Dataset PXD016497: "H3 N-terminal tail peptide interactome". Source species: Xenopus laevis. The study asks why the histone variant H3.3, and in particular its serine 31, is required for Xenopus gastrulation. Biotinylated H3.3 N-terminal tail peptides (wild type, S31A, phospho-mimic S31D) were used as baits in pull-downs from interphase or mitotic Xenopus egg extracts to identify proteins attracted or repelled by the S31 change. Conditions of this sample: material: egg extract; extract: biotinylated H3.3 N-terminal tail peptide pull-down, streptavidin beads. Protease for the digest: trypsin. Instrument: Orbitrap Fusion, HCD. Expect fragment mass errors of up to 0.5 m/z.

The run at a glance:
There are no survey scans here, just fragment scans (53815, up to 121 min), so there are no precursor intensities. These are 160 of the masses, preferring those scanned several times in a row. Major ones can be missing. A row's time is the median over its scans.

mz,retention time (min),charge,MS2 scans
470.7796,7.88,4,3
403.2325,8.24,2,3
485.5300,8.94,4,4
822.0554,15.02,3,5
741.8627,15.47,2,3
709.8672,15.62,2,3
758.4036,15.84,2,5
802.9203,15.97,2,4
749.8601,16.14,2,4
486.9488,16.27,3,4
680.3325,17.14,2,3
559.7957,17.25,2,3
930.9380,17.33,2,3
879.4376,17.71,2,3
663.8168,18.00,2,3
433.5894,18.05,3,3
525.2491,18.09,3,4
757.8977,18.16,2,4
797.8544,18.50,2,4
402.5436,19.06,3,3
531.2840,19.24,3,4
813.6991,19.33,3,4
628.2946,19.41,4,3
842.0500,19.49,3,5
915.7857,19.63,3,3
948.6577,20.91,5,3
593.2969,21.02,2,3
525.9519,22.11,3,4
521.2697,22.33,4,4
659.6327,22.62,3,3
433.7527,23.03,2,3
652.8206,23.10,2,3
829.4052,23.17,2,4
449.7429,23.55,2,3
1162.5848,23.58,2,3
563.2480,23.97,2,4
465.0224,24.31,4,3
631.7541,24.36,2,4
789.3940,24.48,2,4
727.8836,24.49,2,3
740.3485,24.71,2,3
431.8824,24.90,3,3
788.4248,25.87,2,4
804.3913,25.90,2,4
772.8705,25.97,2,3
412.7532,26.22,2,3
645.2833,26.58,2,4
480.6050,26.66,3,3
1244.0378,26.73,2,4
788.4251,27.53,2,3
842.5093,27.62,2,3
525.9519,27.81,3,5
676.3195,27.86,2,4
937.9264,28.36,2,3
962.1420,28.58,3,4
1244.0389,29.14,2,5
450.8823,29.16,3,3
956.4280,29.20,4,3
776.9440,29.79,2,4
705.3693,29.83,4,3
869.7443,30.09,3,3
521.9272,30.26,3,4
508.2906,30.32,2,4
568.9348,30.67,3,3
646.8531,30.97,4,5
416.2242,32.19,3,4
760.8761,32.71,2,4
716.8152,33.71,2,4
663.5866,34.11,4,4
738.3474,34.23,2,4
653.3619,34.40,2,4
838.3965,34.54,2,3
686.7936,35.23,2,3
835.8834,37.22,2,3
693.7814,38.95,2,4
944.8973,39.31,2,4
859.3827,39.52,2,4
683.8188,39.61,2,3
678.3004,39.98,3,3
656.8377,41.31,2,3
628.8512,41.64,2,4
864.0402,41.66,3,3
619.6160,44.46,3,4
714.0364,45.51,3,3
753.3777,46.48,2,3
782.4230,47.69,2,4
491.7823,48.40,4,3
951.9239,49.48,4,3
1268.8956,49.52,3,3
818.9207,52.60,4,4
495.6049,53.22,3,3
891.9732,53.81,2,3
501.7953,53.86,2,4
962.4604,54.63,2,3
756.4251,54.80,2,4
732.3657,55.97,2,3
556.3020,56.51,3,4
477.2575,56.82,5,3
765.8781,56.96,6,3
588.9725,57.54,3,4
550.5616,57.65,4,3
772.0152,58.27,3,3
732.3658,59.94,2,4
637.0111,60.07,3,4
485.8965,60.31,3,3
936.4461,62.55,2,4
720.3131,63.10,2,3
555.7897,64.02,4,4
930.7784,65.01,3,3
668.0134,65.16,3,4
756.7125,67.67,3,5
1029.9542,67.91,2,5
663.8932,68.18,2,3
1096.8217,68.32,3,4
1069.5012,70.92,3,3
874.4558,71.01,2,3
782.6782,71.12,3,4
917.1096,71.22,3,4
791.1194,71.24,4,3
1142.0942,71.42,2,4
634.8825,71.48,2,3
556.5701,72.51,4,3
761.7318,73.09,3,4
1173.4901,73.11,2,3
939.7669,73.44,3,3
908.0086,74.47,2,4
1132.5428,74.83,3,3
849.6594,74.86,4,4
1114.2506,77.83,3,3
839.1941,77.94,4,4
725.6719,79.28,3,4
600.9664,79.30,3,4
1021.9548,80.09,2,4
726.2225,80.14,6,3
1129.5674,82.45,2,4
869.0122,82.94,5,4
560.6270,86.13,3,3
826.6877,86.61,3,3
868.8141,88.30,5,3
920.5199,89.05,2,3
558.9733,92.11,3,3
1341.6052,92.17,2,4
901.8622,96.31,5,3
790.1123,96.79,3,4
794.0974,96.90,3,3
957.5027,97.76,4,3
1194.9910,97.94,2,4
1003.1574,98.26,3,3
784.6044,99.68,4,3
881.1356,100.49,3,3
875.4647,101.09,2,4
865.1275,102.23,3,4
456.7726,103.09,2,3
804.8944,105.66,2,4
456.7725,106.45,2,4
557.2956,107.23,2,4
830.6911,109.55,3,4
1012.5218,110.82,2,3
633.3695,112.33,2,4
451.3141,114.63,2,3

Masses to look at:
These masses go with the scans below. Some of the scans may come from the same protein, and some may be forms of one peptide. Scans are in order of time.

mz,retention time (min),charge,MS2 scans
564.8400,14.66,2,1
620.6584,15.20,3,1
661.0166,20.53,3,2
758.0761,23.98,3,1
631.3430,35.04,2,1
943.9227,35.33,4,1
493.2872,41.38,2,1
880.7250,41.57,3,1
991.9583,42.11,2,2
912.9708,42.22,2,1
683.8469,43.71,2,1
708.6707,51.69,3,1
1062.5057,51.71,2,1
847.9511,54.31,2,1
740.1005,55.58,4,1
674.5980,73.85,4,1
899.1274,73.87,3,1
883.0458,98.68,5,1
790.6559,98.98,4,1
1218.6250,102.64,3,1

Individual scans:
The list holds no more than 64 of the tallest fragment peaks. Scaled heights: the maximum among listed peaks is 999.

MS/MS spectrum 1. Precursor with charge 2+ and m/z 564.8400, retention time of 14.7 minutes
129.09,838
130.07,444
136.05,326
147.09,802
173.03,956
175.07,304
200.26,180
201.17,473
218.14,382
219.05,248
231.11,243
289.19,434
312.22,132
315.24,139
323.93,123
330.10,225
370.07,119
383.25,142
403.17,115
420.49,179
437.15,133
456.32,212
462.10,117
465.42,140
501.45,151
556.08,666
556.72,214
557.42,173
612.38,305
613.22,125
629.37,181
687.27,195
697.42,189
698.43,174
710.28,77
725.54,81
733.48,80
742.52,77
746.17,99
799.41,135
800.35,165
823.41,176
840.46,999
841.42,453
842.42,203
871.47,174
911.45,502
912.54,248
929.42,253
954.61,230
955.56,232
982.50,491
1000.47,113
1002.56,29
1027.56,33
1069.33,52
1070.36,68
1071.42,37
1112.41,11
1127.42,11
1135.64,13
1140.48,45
Match: RLLTQLDAAK [very strong]
Annotated peaks:
840.46: b7
129.09: a1 or y1-H2O
147.09: y1
556.08: p-H2O²⁺
911.45: b8
982.50: b9
841.42: b7 iso1
289.19: y3
218.14: y2
612.38: b5
912.54: b8 iso1
955.56: y9-NH3
954.61: y9-H2O or a9
456.32: a4
697.42: a6
823.41: b7-NH3
383.25: b3
613.22: b5 iso1
725.54: b6

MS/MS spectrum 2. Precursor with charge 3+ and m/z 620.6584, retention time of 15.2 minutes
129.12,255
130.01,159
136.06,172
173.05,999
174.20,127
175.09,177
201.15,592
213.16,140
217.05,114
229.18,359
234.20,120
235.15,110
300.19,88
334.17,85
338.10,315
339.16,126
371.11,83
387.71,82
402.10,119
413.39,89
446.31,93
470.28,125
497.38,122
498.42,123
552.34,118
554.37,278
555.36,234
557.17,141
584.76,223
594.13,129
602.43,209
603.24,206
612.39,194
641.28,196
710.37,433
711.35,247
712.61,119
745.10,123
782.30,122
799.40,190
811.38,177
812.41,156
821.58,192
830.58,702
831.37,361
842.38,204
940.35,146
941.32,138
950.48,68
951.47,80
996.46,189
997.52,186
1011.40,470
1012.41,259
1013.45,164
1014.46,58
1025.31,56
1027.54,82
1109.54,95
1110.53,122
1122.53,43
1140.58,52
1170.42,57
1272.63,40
Match: TVGNSEYLGKTPGPGVQR [very strong]
Annotated peaks:
173.05: a2
830.58: y16²⁺
201.15: b2
710.37: y7
711.35: y7 iso1
821.58: y16-H2O²⁺
996.46: y10
811.38: y8
175.09: y1
136.06: imm. Y
470.28: y9²⁺
745.10: y14²⁺
402.10: y3
1109.54: y11
1122.53: a11
1272.63: y12

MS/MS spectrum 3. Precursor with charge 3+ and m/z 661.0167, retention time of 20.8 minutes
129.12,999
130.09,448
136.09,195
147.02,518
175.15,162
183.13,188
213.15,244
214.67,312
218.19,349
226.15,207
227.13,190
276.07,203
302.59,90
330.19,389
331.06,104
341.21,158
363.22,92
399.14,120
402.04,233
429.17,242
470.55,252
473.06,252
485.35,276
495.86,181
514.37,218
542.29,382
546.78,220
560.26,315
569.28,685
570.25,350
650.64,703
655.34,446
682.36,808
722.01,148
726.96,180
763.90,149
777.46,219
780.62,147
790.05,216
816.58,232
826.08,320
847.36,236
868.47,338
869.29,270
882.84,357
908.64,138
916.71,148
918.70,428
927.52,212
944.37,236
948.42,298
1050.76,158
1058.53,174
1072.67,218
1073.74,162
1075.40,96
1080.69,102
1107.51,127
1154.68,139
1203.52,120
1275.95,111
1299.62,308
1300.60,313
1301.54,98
Match: RDSPLLPEEEEQRAIAK [very strong]
Annotated peaks:
129.12: a1 or y1-H2O
682.36: b6
650.64: y11²⁺
569.28: b5
147.02: y1
655.34: p-H2O³⁺
882.84: b15²⁺
218.19: y2
826.08: b14²⁺
1300.60: y11 iso1
1299.62: y11
473.06: y8²⁺
944.37: y8
763.90: y13²⁺

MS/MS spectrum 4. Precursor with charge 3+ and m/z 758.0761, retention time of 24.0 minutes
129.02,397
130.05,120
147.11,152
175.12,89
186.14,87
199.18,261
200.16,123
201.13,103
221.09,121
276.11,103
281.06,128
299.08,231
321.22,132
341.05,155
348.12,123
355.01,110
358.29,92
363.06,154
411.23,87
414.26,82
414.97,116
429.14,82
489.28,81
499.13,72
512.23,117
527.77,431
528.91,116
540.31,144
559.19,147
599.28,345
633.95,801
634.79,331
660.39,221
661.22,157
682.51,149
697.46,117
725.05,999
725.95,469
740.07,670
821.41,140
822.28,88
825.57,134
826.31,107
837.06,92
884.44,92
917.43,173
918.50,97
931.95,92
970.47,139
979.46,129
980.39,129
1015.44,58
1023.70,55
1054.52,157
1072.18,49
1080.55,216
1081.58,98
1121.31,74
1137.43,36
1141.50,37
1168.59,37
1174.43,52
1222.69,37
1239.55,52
Match: LLGKPPSQGSNLTSATTNSVATK [strong]
Annotated peaks:
129.02: y1-H2O
199.18: a2
1080.55: y11
1054.52: b22-H2O²⁺
147.11: y1
540.31: b11²⁺
821.41: y8 or b8
979.46: y10
1081.58: y11 iso1
884.44: b18²⁺
411.23: b8²⁺ or y8²⁺
1023.70: y21²⁺

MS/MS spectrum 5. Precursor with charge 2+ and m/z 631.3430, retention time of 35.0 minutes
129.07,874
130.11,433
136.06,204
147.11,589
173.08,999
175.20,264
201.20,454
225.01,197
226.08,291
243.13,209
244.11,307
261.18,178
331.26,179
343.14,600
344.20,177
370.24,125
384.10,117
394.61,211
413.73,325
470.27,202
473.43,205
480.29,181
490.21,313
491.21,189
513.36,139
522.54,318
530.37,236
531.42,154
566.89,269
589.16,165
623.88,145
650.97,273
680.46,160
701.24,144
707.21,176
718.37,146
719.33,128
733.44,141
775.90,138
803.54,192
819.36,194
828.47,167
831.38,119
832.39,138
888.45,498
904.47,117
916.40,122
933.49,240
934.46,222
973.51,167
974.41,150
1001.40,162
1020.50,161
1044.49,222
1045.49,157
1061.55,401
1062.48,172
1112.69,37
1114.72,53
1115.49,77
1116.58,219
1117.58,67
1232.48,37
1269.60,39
Match: TVQNTEVFPVK [very strong]
Annotated peaks:
173.08: a2
129.07: y1-H2O
343.14: y3
147.11: y1
201.20: b2
1061.55: y9
490.21: y4
933.49: y8
1044.49: y9-NH3
819.36: y7
1062.48: y9 iso1
1045.49: y9-NH3 iso1
718.37: y6
1115.49: b10

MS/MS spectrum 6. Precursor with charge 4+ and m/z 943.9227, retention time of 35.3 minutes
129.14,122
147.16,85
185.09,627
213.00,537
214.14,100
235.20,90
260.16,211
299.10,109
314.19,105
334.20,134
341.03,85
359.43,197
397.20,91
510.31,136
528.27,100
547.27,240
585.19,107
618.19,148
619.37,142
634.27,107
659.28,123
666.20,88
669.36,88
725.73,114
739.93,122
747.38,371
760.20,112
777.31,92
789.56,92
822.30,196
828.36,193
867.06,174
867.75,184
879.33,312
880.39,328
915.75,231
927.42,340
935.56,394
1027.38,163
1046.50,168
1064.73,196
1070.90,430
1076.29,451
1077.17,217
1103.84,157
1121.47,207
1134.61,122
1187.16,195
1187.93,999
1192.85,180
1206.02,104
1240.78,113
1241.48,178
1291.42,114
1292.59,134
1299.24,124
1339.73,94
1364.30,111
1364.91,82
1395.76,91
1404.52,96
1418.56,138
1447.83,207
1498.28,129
Match: LVMTTPHVSEPVHGENEHDDEQDENNAEASAELK picked at isotope +1 [strong]
Annotated peaks:
185.09: a2
213.00: b2
1076.29: y29³⁺
747.38: y7
879.33: b8
547.27: y5
260.16: y2
1241.48: b22²⁺ or y22²⁺
1046.50: y10
618.19: y6
1418.56: y13
1299.24: b23²⁺
129.14: y1-H2O
528.27: b5-H2O
147.16: y1

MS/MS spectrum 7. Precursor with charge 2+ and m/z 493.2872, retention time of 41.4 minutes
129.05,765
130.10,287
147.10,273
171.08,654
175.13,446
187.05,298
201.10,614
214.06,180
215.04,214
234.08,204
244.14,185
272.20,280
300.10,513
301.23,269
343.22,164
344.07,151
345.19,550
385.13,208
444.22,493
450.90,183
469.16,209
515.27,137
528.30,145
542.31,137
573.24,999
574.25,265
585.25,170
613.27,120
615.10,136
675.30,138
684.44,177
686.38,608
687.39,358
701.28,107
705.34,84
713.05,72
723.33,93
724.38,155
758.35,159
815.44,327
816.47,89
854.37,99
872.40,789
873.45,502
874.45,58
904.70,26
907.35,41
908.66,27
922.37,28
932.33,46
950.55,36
Match: LGELEVAVR [very strong]
Annotated peaks:
573.24: y5
872.40: y8
171.08: b2
686.38: y6
345.19: y3
300.10: b3
873.45: y8 iso1
444.22: y4
175.13: y1
687.39: y6 iso1
815.44: y7
272.20: a3
574.25: y5 iso1
542.31: b5
613.27: a6
816.47: y7 iso1

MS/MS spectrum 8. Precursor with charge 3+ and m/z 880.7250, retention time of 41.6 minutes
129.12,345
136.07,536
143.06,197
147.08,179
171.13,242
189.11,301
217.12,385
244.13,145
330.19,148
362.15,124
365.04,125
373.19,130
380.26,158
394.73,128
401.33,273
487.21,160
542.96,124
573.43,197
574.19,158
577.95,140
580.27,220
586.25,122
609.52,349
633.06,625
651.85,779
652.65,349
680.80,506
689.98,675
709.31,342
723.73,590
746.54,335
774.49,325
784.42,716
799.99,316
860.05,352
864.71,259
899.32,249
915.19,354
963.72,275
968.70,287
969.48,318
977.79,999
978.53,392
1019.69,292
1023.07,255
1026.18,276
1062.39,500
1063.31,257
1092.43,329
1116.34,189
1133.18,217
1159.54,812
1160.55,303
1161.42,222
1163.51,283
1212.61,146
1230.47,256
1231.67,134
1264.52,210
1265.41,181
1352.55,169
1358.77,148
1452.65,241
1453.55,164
Match: SEYSEIDEEEAQAPYDPTGKPER [very strong]
Annotated peaks:
977.79: b17²⁺
1159.54: y10
784.42: y7
136.07: imm. Y
1062.39: y9
217.12: b2
709.31: b6
1160.55: y10 iso1
189.11: a2
401.33: y3
1063.31: y9 iso1
1230.47: y11
1023.07: y18²⁺
899.32: y8
580.27: y10²⁺
1264.52: b11-H2O
1265.41: b11-H2O iso1
380.26: b3
1358.77: y12
1212.61: y21²⁺ or y11-H2O
362.15: b3-H2O
586.25: y5

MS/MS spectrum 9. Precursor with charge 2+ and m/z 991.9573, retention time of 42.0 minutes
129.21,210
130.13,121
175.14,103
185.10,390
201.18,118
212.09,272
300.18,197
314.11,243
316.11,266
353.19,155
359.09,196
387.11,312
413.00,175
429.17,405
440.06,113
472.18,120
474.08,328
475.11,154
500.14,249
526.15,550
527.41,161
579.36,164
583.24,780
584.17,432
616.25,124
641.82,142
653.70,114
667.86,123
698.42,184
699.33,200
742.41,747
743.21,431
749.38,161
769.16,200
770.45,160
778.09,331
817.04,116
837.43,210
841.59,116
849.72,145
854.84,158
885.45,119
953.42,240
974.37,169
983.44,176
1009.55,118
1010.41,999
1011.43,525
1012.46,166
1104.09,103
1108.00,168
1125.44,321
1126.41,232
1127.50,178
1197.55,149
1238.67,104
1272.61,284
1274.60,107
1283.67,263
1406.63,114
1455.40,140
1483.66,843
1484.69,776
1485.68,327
Match: LAEDAPNFDGPSADGPPGQK [very strong]
Annotated peaks:
1010.41: y11
1483.66: y15
583.24: y6
1484.69: y15 iso1
742.41: y15²⁺
526.15: y5
1011.43: y11 iso1
429.17: y4 or b4
185.10: b2
778.09: y16²⁺
1125.44: y12
1272.61: y13
500.14: b5
314.11: b3
953.42: y10
1126.41: y12 iso1
698.42: y7
579.36: b6-H2O
472.18: a5

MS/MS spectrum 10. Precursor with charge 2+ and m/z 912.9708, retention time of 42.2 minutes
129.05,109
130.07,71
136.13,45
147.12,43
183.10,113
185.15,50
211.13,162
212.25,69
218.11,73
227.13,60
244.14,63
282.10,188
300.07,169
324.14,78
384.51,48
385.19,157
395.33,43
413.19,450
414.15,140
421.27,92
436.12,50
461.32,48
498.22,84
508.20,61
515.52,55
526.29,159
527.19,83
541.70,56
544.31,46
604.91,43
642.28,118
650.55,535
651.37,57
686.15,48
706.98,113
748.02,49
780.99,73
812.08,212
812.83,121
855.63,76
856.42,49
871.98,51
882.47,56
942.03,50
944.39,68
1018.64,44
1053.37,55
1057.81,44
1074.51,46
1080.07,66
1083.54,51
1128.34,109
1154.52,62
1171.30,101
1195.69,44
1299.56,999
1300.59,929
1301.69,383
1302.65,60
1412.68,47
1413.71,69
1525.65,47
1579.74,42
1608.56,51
Relative to scan 3, the neutral mass is about 156.10 Da lighter. Recurring here: that scan's y1, y2, y8, y11 and y11²⁺. Shifted by that mass: that scan's b5 to 413.19 (b4 here), b6 to 526.29 (b5 here).
Match: DSPLLPEEEEQRAIAK [very strong]
Annotated peaks:
1299.56: y11
1300.59: y11 iso1
650.55: y11²⁺
413.19: b4
812.08: y14²⁺
282.10: b3-H2O
300.07: b3
526.29: b5
385.19: a4 or y4-NH3
414.15: b4 iso1
706.98: y12²⁺
129.05: y1-H2O
498.22: a5
855.63: y15²⁺
218.11: y2
944.39: y8
508.20: b5-H2O
185.15: b2-H2O
1412.68: y12
1525.65: y13
395.33: b4-H2O
147.12: y1
1579.74: a14

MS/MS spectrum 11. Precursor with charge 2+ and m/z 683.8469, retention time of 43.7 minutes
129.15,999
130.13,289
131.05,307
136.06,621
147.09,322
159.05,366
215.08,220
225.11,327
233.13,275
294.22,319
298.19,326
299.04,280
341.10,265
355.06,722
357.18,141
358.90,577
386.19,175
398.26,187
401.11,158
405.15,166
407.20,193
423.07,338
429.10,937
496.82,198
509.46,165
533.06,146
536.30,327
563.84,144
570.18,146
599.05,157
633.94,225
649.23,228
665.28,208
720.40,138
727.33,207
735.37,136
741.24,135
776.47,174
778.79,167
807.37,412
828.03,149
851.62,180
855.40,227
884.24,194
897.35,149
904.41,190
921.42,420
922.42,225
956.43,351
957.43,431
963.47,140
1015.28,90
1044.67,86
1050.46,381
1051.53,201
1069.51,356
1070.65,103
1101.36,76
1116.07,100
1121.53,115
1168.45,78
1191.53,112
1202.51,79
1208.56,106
Match: GTSAENSALIEFK [very strong]
Annotated peaks:
921.42: y8
807.37: y7
1050.46: y9
159.05: b2
423.07: y3
536.30: y4
147.09: y1
294.22: y2
131.05: a2
649.23: y5
922.42: y8 iso1
1051.53: y9 iso1
904.41: y8-NH3
405.15: y3-H2O
720.40: y6
1121.53: y10
1191.53: y11-NH3
1208.56: y11
1202.51: b12-H2O

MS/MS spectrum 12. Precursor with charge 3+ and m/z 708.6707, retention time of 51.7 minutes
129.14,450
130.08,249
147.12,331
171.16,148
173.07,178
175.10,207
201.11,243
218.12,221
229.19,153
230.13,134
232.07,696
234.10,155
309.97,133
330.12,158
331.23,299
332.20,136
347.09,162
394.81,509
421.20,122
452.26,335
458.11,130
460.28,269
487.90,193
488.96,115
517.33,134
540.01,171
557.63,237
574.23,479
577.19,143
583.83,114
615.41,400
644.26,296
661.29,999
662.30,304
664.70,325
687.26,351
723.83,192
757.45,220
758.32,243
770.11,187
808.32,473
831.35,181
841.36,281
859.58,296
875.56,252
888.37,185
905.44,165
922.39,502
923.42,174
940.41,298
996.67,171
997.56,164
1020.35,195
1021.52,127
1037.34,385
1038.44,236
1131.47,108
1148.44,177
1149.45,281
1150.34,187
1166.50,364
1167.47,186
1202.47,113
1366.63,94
Match: AMKENLATVEDNFSNIDGR [very strong]
Annotated peaks:
661.29: y6
232.07: y2
922.39: y8
574.23: y5 or b5
808.32: y7
1037.34: y9
1166.50: y10
687.26: b6
662.30: y6 iso1
331.23: b3 or y6²⁺
940.41: b9-H2O
644.26: y6-NH3
1149.45: y10-NH3
841.36: b8-H2O
460.28: y4 or b4
758.32: b7
1038.44: y9 iso1
175.10: y1
1020.35: y9-NH3
723.83: b13-NH3²⁺ or b13-H2O²⁺
1150.34: y10-NH3 iso1
1167.47: y10 iso1
888.37: y16-H2O²⁺
1148.44: y10-H2O
923.42: y8 iso1
347.09: y3
330.12: y3-NH3
1021.52: y9-NH3 iso1
583.83: y10²⁺
1202.47: b11
1366.63: y12

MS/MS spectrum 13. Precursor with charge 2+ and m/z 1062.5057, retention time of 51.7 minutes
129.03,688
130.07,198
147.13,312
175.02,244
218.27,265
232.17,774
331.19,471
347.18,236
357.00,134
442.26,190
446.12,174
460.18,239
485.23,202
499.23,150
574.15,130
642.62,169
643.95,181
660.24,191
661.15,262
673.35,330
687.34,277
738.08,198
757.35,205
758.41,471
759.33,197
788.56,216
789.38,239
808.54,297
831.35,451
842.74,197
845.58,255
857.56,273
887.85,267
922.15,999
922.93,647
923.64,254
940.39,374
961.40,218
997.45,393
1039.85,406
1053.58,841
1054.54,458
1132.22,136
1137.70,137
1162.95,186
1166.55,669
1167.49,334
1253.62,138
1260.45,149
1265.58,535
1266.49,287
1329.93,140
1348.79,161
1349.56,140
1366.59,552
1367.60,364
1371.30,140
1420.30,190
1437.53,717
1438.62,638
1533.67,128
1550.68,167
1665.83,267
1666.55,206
The same neutral mass as scan 12, in a different charge state and at about the same time. Shared peaks include that scan's b6, b7, y2, y3, y7, y10 and y12.
Match: AMKENLATVEDNFSNIDGR [very strong]
Annotated peaks:
1053.58: p-H2O²⁺
232.17: y2
1437.53: y13
1166.55: y10
1438.62: y13 iso1
1366.59: y12
1265.58: y11
758.41: b7
331.19: b3
1367.60: y12 iso1
1167.49: y10 iso1
808.54: y7
1266.49: y11 iso1
687.34: b6
175.02: a2 or y1
460.18: b4 or y4
347.18: y3
961.40: y17²⁺
759.33: b7 iso1
442.26: b4-H2O or y4-H2O
1550.68: b14 or y14
574.15: b5 or y5
1533.67: b14-NH3

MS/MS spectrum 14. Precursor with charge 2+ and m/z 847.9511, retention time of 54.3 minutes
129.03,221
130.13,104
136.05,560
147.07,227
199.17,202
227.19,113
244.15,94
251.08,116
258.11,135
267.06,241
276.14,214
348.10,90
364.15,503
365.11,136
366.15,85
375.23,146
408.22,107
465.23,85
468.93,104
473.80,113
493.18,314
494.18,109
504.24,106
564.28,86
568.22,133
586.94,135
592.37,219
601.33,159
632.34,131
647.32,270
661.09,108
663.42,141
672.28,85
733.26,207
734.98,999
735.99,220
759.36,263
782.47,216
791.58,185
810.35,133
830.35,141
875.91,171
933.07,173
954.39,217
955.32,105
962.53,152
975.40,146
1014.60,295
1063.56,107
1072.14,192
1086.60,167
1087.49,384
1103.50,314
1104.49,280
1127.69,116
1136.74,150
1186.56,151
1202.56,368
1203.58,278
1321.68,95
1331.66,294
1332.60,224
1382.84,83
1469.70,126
Match: LLHEVQELTQEVEK [very strong]
Annotated peaks:
734.98: y12²⁺
364.15: b3
1202.56: y10
493.18: b4
1103.50: y9
1331.66: y11
1203.58: y10 iso1
147.07: y1
1332.60: y11 iso1
129.03: y1-H2O
592.37: b5
276.14: y2
733.26: y6
199.17: a2
791.58: y13²⁺
962.53: b8
975.40: y8
375.23: y3
365.11: b3 iso1
258.11: y2-H2O
632.34: y5
227.19: b2
494.18: b4 iso1
1063.56: b9
504.24: y4
564.28: a5
465.23: a4

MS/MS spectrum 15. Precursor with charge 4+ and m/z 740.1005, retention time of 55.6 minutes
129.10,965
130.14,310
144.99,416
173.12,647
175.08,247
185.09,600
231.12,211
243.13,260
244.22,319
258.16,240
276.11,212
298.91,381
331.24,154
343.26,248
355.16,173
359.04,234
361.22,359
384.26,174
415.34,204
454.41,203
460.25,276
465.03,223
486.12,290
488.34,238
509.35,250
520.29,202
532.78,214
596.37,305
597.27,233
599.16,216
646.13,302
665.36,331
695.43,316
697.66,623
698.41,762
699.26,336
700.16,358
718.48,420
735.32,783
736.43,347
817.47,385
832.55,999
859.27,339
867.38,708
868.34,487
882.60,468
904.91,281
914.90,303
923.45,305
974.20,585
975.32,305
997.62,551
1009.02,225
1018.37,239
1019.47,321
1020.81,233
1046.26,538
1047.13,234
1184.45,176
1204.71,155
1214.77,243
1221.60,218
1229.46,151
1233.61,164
Match: TATEKPAPAPPSETTEEFVDDFHVGER [strong]
Annotated peaks:
867.38: b9
173.12: b2
697.66: y18³⁺
974.20: y8
997.62: y17²⁺
1046.26: y18²⁺
868.34: b9 iso1
144.99: a2
361.22: y3
859.27: y7
665.36: y17³⁺
975.32: y8 iso1
460.25: y4
175.08: y1

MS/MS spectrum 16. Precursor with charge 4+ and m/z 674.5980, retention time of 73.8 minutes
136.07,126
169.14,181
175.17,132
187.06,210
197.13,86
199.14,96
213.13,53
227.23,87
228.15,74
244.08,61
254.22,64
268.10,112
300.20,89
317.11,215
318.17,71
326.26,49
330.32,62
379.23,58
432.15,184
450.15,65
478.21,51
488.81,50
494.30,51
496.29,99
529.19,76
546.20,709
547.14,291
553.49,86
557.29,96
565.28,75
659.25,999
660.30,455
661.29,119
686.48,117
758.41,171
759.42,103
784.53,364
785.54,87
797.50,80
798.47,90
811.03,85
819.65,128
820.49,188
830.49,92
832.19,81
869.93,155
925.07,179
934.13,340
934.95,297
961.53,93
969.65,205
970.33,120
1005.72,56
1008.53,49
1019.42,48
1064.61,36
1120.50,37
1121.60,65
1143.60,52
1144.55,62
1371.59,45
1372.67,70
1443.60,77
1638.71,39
Match: EGLPVALDKHTLGFDTGDAVLNDAAR [very strong]
Annotated peaks:
659.25: y6
546.20: y5
660.30: y6 iso1
934.13: b18²⁺
547.14: y5 iso1
317.11: y3
187.06: b2
969.65: b19²⁺
432.15: y4
925.07: b18-H2O²⁺
758.41: y7
175.17: y1
759.42: y7 iso1
496.29: b5
199.14: b4²⁺
300.20: b3
797.50: b15²⁺
529.19: y5-NH3
330.32: y6²⁺
1144.55: b11-NH3
379.23: b4-H2O
1143.60: b11-H2O
478.21: b5-H2O
1008.53: y19²⁺

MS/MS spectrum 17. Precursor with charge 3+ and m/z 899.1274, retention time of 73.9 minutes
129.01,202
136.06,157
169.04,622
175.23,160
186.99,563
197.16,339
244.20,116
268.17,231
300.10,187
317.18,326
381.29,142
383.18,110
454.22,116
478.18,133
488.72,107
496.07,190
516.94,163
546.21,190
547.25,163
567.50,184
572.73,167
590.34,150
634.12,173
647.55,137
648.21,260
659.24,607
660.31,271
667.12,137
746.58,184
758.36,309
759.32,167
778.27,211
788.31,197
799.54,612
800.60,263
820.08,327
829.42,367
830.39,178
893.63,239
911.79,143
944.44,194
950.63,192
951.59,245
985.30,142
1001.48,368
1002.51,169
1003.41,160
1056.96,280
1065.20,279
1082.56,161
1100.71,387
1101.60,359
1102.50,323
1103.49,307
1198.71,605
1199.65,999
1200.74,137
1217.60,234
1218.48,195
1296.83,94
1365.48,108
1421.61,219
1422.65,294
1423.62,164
Same neutral mass as scan 16, in a different charge state and at about the same time. Recurring here: that scan's b2, b3, y1, y3, y5, y6 and y7.
Match: EGLPVALDKHTLGFDTGDAVLNDAAR [very strong]
Annotated peaks:
169.04: b2-H2O
799.54: y23³⁺
659.24: y6
1198.71: y23²⁺
186.99: b2
1100.71: y21²⁺
1001.48: y10
829.42: y8
317.18: y3
1102.50: y11
758.36: y7
1065.20: y20²⁺
660.31: y6 iso1
1217.60: y12
1421.61: y14
1218.48: y12 iso1
944.44: y9
546.21: y5
300.10: b3
830.39: y8 iso1
1002.51: y10 iso1
759.32: y7 iso1
175.23: y1
478.18: b5-H2O

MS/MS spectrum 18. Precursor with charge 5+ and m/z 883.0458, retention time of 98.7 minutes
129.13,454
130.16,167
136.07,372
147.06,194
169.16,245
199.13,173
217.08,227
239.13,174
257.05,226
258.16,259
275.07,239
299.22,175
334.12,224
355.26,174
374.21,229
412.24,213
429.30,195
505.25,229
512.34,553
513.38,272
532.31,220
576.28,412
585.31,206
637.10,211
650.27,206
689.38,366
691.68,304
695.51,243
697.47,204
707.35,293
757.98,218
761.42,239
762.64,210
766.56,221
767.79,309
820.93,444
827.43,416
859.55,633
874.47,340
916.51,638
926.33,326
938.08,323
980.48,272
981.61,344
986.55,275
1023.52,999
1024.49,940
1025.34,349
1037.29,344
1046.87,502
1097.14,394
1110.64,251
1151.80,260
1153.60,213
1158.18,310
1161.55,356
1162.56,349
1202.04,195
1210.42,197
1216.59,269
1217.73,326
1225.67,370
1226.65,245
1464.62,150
Match: QLHEQAMQFGQLLTHLDTTQQMIANSLKDNTNALAMVQK picked at isotope +1 [weak]; Q[+0.9840]LHEQAMQFGQLLTHLDTTQQMIANSLKDNTNALAMVQK [very weak]; QLHEQAMQFGQ[+0.9840]LLTHLDTTQQMIANSLKDNTNALAMVQK [very weak]; QLHEQAMQ[+0.9840]FGQLLTHLDTTQQMIANSLKDNTNALAMVQK [very weak]
The extra dalton could be deamidation or an isotope peak.
Annotated peaks, assuming the first:
859.55: y16²⁺
1046.87: b18²⁺
129.13: y1-H2O
576.28: y5
1097.14: b19²⁺
689.38: y6
1161.55: b20²⁺
981.61: y18²⁺
874.47: y8
1217.73: b32³⁺
707.35: b6
1216.59: b21-NH3²⁺ or b21-H2O²⁺
258.16: y2-NH3
275.07: y2
505.25: y4
374.21: y3
257.05: y2-H2O
1153.60: b10-NH3
650.27: b11²⁺
697.47: y19³⁺ or b12-H2O²⁺
1210.42: y22²⁺
147.06: y1

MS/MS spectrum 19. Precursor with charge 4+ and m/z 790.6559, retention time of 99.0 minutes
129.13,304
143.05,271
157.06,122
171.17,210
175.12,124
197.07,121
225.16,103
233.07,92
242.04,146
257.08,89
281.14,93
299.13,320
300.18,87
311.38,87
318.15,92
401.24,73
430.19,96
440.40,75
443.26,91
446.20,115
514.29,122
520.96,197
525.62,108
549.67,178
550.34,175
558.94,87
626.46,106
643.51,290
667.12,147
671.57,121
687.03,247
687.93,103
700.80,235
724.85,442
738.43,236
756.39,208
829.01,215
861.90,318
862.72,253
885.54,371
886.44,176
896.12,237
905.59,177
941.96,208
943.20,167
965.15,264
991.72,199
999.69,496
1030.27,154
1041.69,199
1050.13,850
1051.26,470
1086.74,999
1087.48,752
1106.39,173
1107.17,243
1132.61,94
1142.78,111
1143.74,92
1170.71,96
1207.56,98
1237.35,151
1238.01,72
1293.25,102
Match: GLQFIQSTIPFHGSQADYEHFLQQLVR [very strong]
Annotated peaks:
1086.74: y18²⁺
724.85: y18³⁺
885.54: y7-H2O
299.13: b3
643.51: y5 or y16³⁺
143.05: a2
896.12: y15²⁺
738.43: y6-H2O
171.17: b2
756.39: y6 or b7-H2O
520.96: y8²⁺
905.59: b17-H2O²⁺ or y23³⁺
886.44: y7-H2O iso1
1237.35: y21²⁺
667.12: y10²⁺
175.12: y1
157.06: y1-H2O
446.20: b4
281.14: b3-H2O
257.08: y2-NH3

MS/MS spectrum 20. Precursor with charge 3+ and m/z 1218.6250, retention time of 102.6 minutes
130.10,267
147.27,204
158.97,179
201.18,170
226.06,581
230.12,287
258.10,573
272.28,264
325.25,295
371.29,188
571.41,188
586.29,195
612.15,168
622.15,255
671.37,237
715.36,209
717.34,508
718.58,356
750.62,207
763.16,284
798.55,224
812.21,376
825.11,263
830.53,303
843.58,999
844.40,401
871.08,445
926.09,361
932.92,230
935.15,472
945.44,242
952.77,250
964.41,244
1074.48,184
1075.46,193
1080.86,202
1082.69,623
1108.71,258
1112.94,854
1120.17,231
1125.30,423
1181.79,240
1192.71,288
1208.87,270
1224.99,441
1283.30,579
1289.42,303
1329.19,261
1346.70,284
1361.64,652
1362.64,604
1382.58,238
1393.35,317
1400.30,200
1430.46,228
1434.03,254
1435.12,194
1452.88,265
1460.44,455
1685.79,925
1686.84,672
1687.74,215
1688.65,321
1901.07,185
Match: unknown

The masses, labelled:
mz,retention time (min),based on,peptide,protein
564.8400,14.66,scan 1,RLLTQLDAAK,dctn2-a (or a close relative)
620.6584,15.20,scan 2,TVGNSEYLGKTPGPGVQR,NAT1
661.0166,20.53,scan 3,RDSPLLPEEEEQRAIAK,NAT1
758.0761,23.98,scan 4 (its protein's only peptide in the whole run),LLGKPPSQGSNLTSATTNSVATK,C2H2-type domain-containing protein (A0A974HHA0) (rests on one peptide)
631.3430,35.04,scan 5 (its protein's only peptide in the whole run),TVQNTEVFPVK,otud4.S (rests on one peptide)
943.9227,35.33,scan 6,LVMTTPHVSEPVHGENEHDDEQDENNAEASAELK picked at isotope +1,MGC114910 protein (Q4V7Z2)
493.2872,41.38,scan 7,LGELEVAVR,dctn2-a
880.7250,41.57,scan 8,SEYSEIDEEEAQAPYDPTGKPER,polr2c.S
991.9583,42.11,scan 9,LAEDAPNFDGPSADGPPGQK,NAT1
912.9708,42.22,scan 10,DSPLLPEEEEQRAIAK,NAT1
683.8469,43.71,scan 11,GTSAENSALIEFK,clip1.S
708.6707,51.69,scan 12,AMKENLATVEDNFSNIDGR,dctn2-a
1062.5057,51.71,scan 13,AMKENLATVEDNFSNIDGR,dctn2-a
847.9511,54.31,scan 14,LLHEVQELTQEVEK,dctn2-a (or a close relative)
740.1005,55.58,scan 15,TATEKPAPAPPSETTEEFVDDFHVGER,clip1.S
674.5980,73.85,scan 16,EGLPVALDKHTLGFDTGDAVLNDAAR,a variant or close relative of rtraf
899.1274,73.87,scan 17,EGLPVALDKHTLGFDTGDAVLNDAAR,a variant or close relative of rtraf
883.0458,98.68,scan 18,QLHEQAMQFGQLLTHLDTTQQMIANSLKDNTNALAMVQK picked at isotope +1 (uncertain),dctn2-a
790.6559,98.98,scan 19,GLQFIQSTIPFHGSQADYEHFLQQLVR,zc3h7b.L
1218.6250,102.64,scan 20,unassigned,-

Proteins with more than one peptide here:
- Scans 1, 7, 12, 13, 14 and 18: 5 peptides of Dynactin subunit 2-A (dctn2-a, Q66J30). These scans cover residues 106-119, 176-185, 233-241 and 340-397 of its 403 residues. 2 of the peptides could also come from a close relative.
- Scans 2, 3, 9 and 10: 4 peptides of Eukaryotic translation initiation factor 4 gamma 2 (NAT1, Q5KTT8). These scans cover residues 31-48, 144-163 and 193-209 of its 903 residues.
- Scans 11 and 15: 2 peptides of CAP-Gly domain-containing linker protein 1 isoform X1 (clip1.S, A0A8J1M4S7). These scans cover residues 35-61 and 646-658 of its 2363 residues.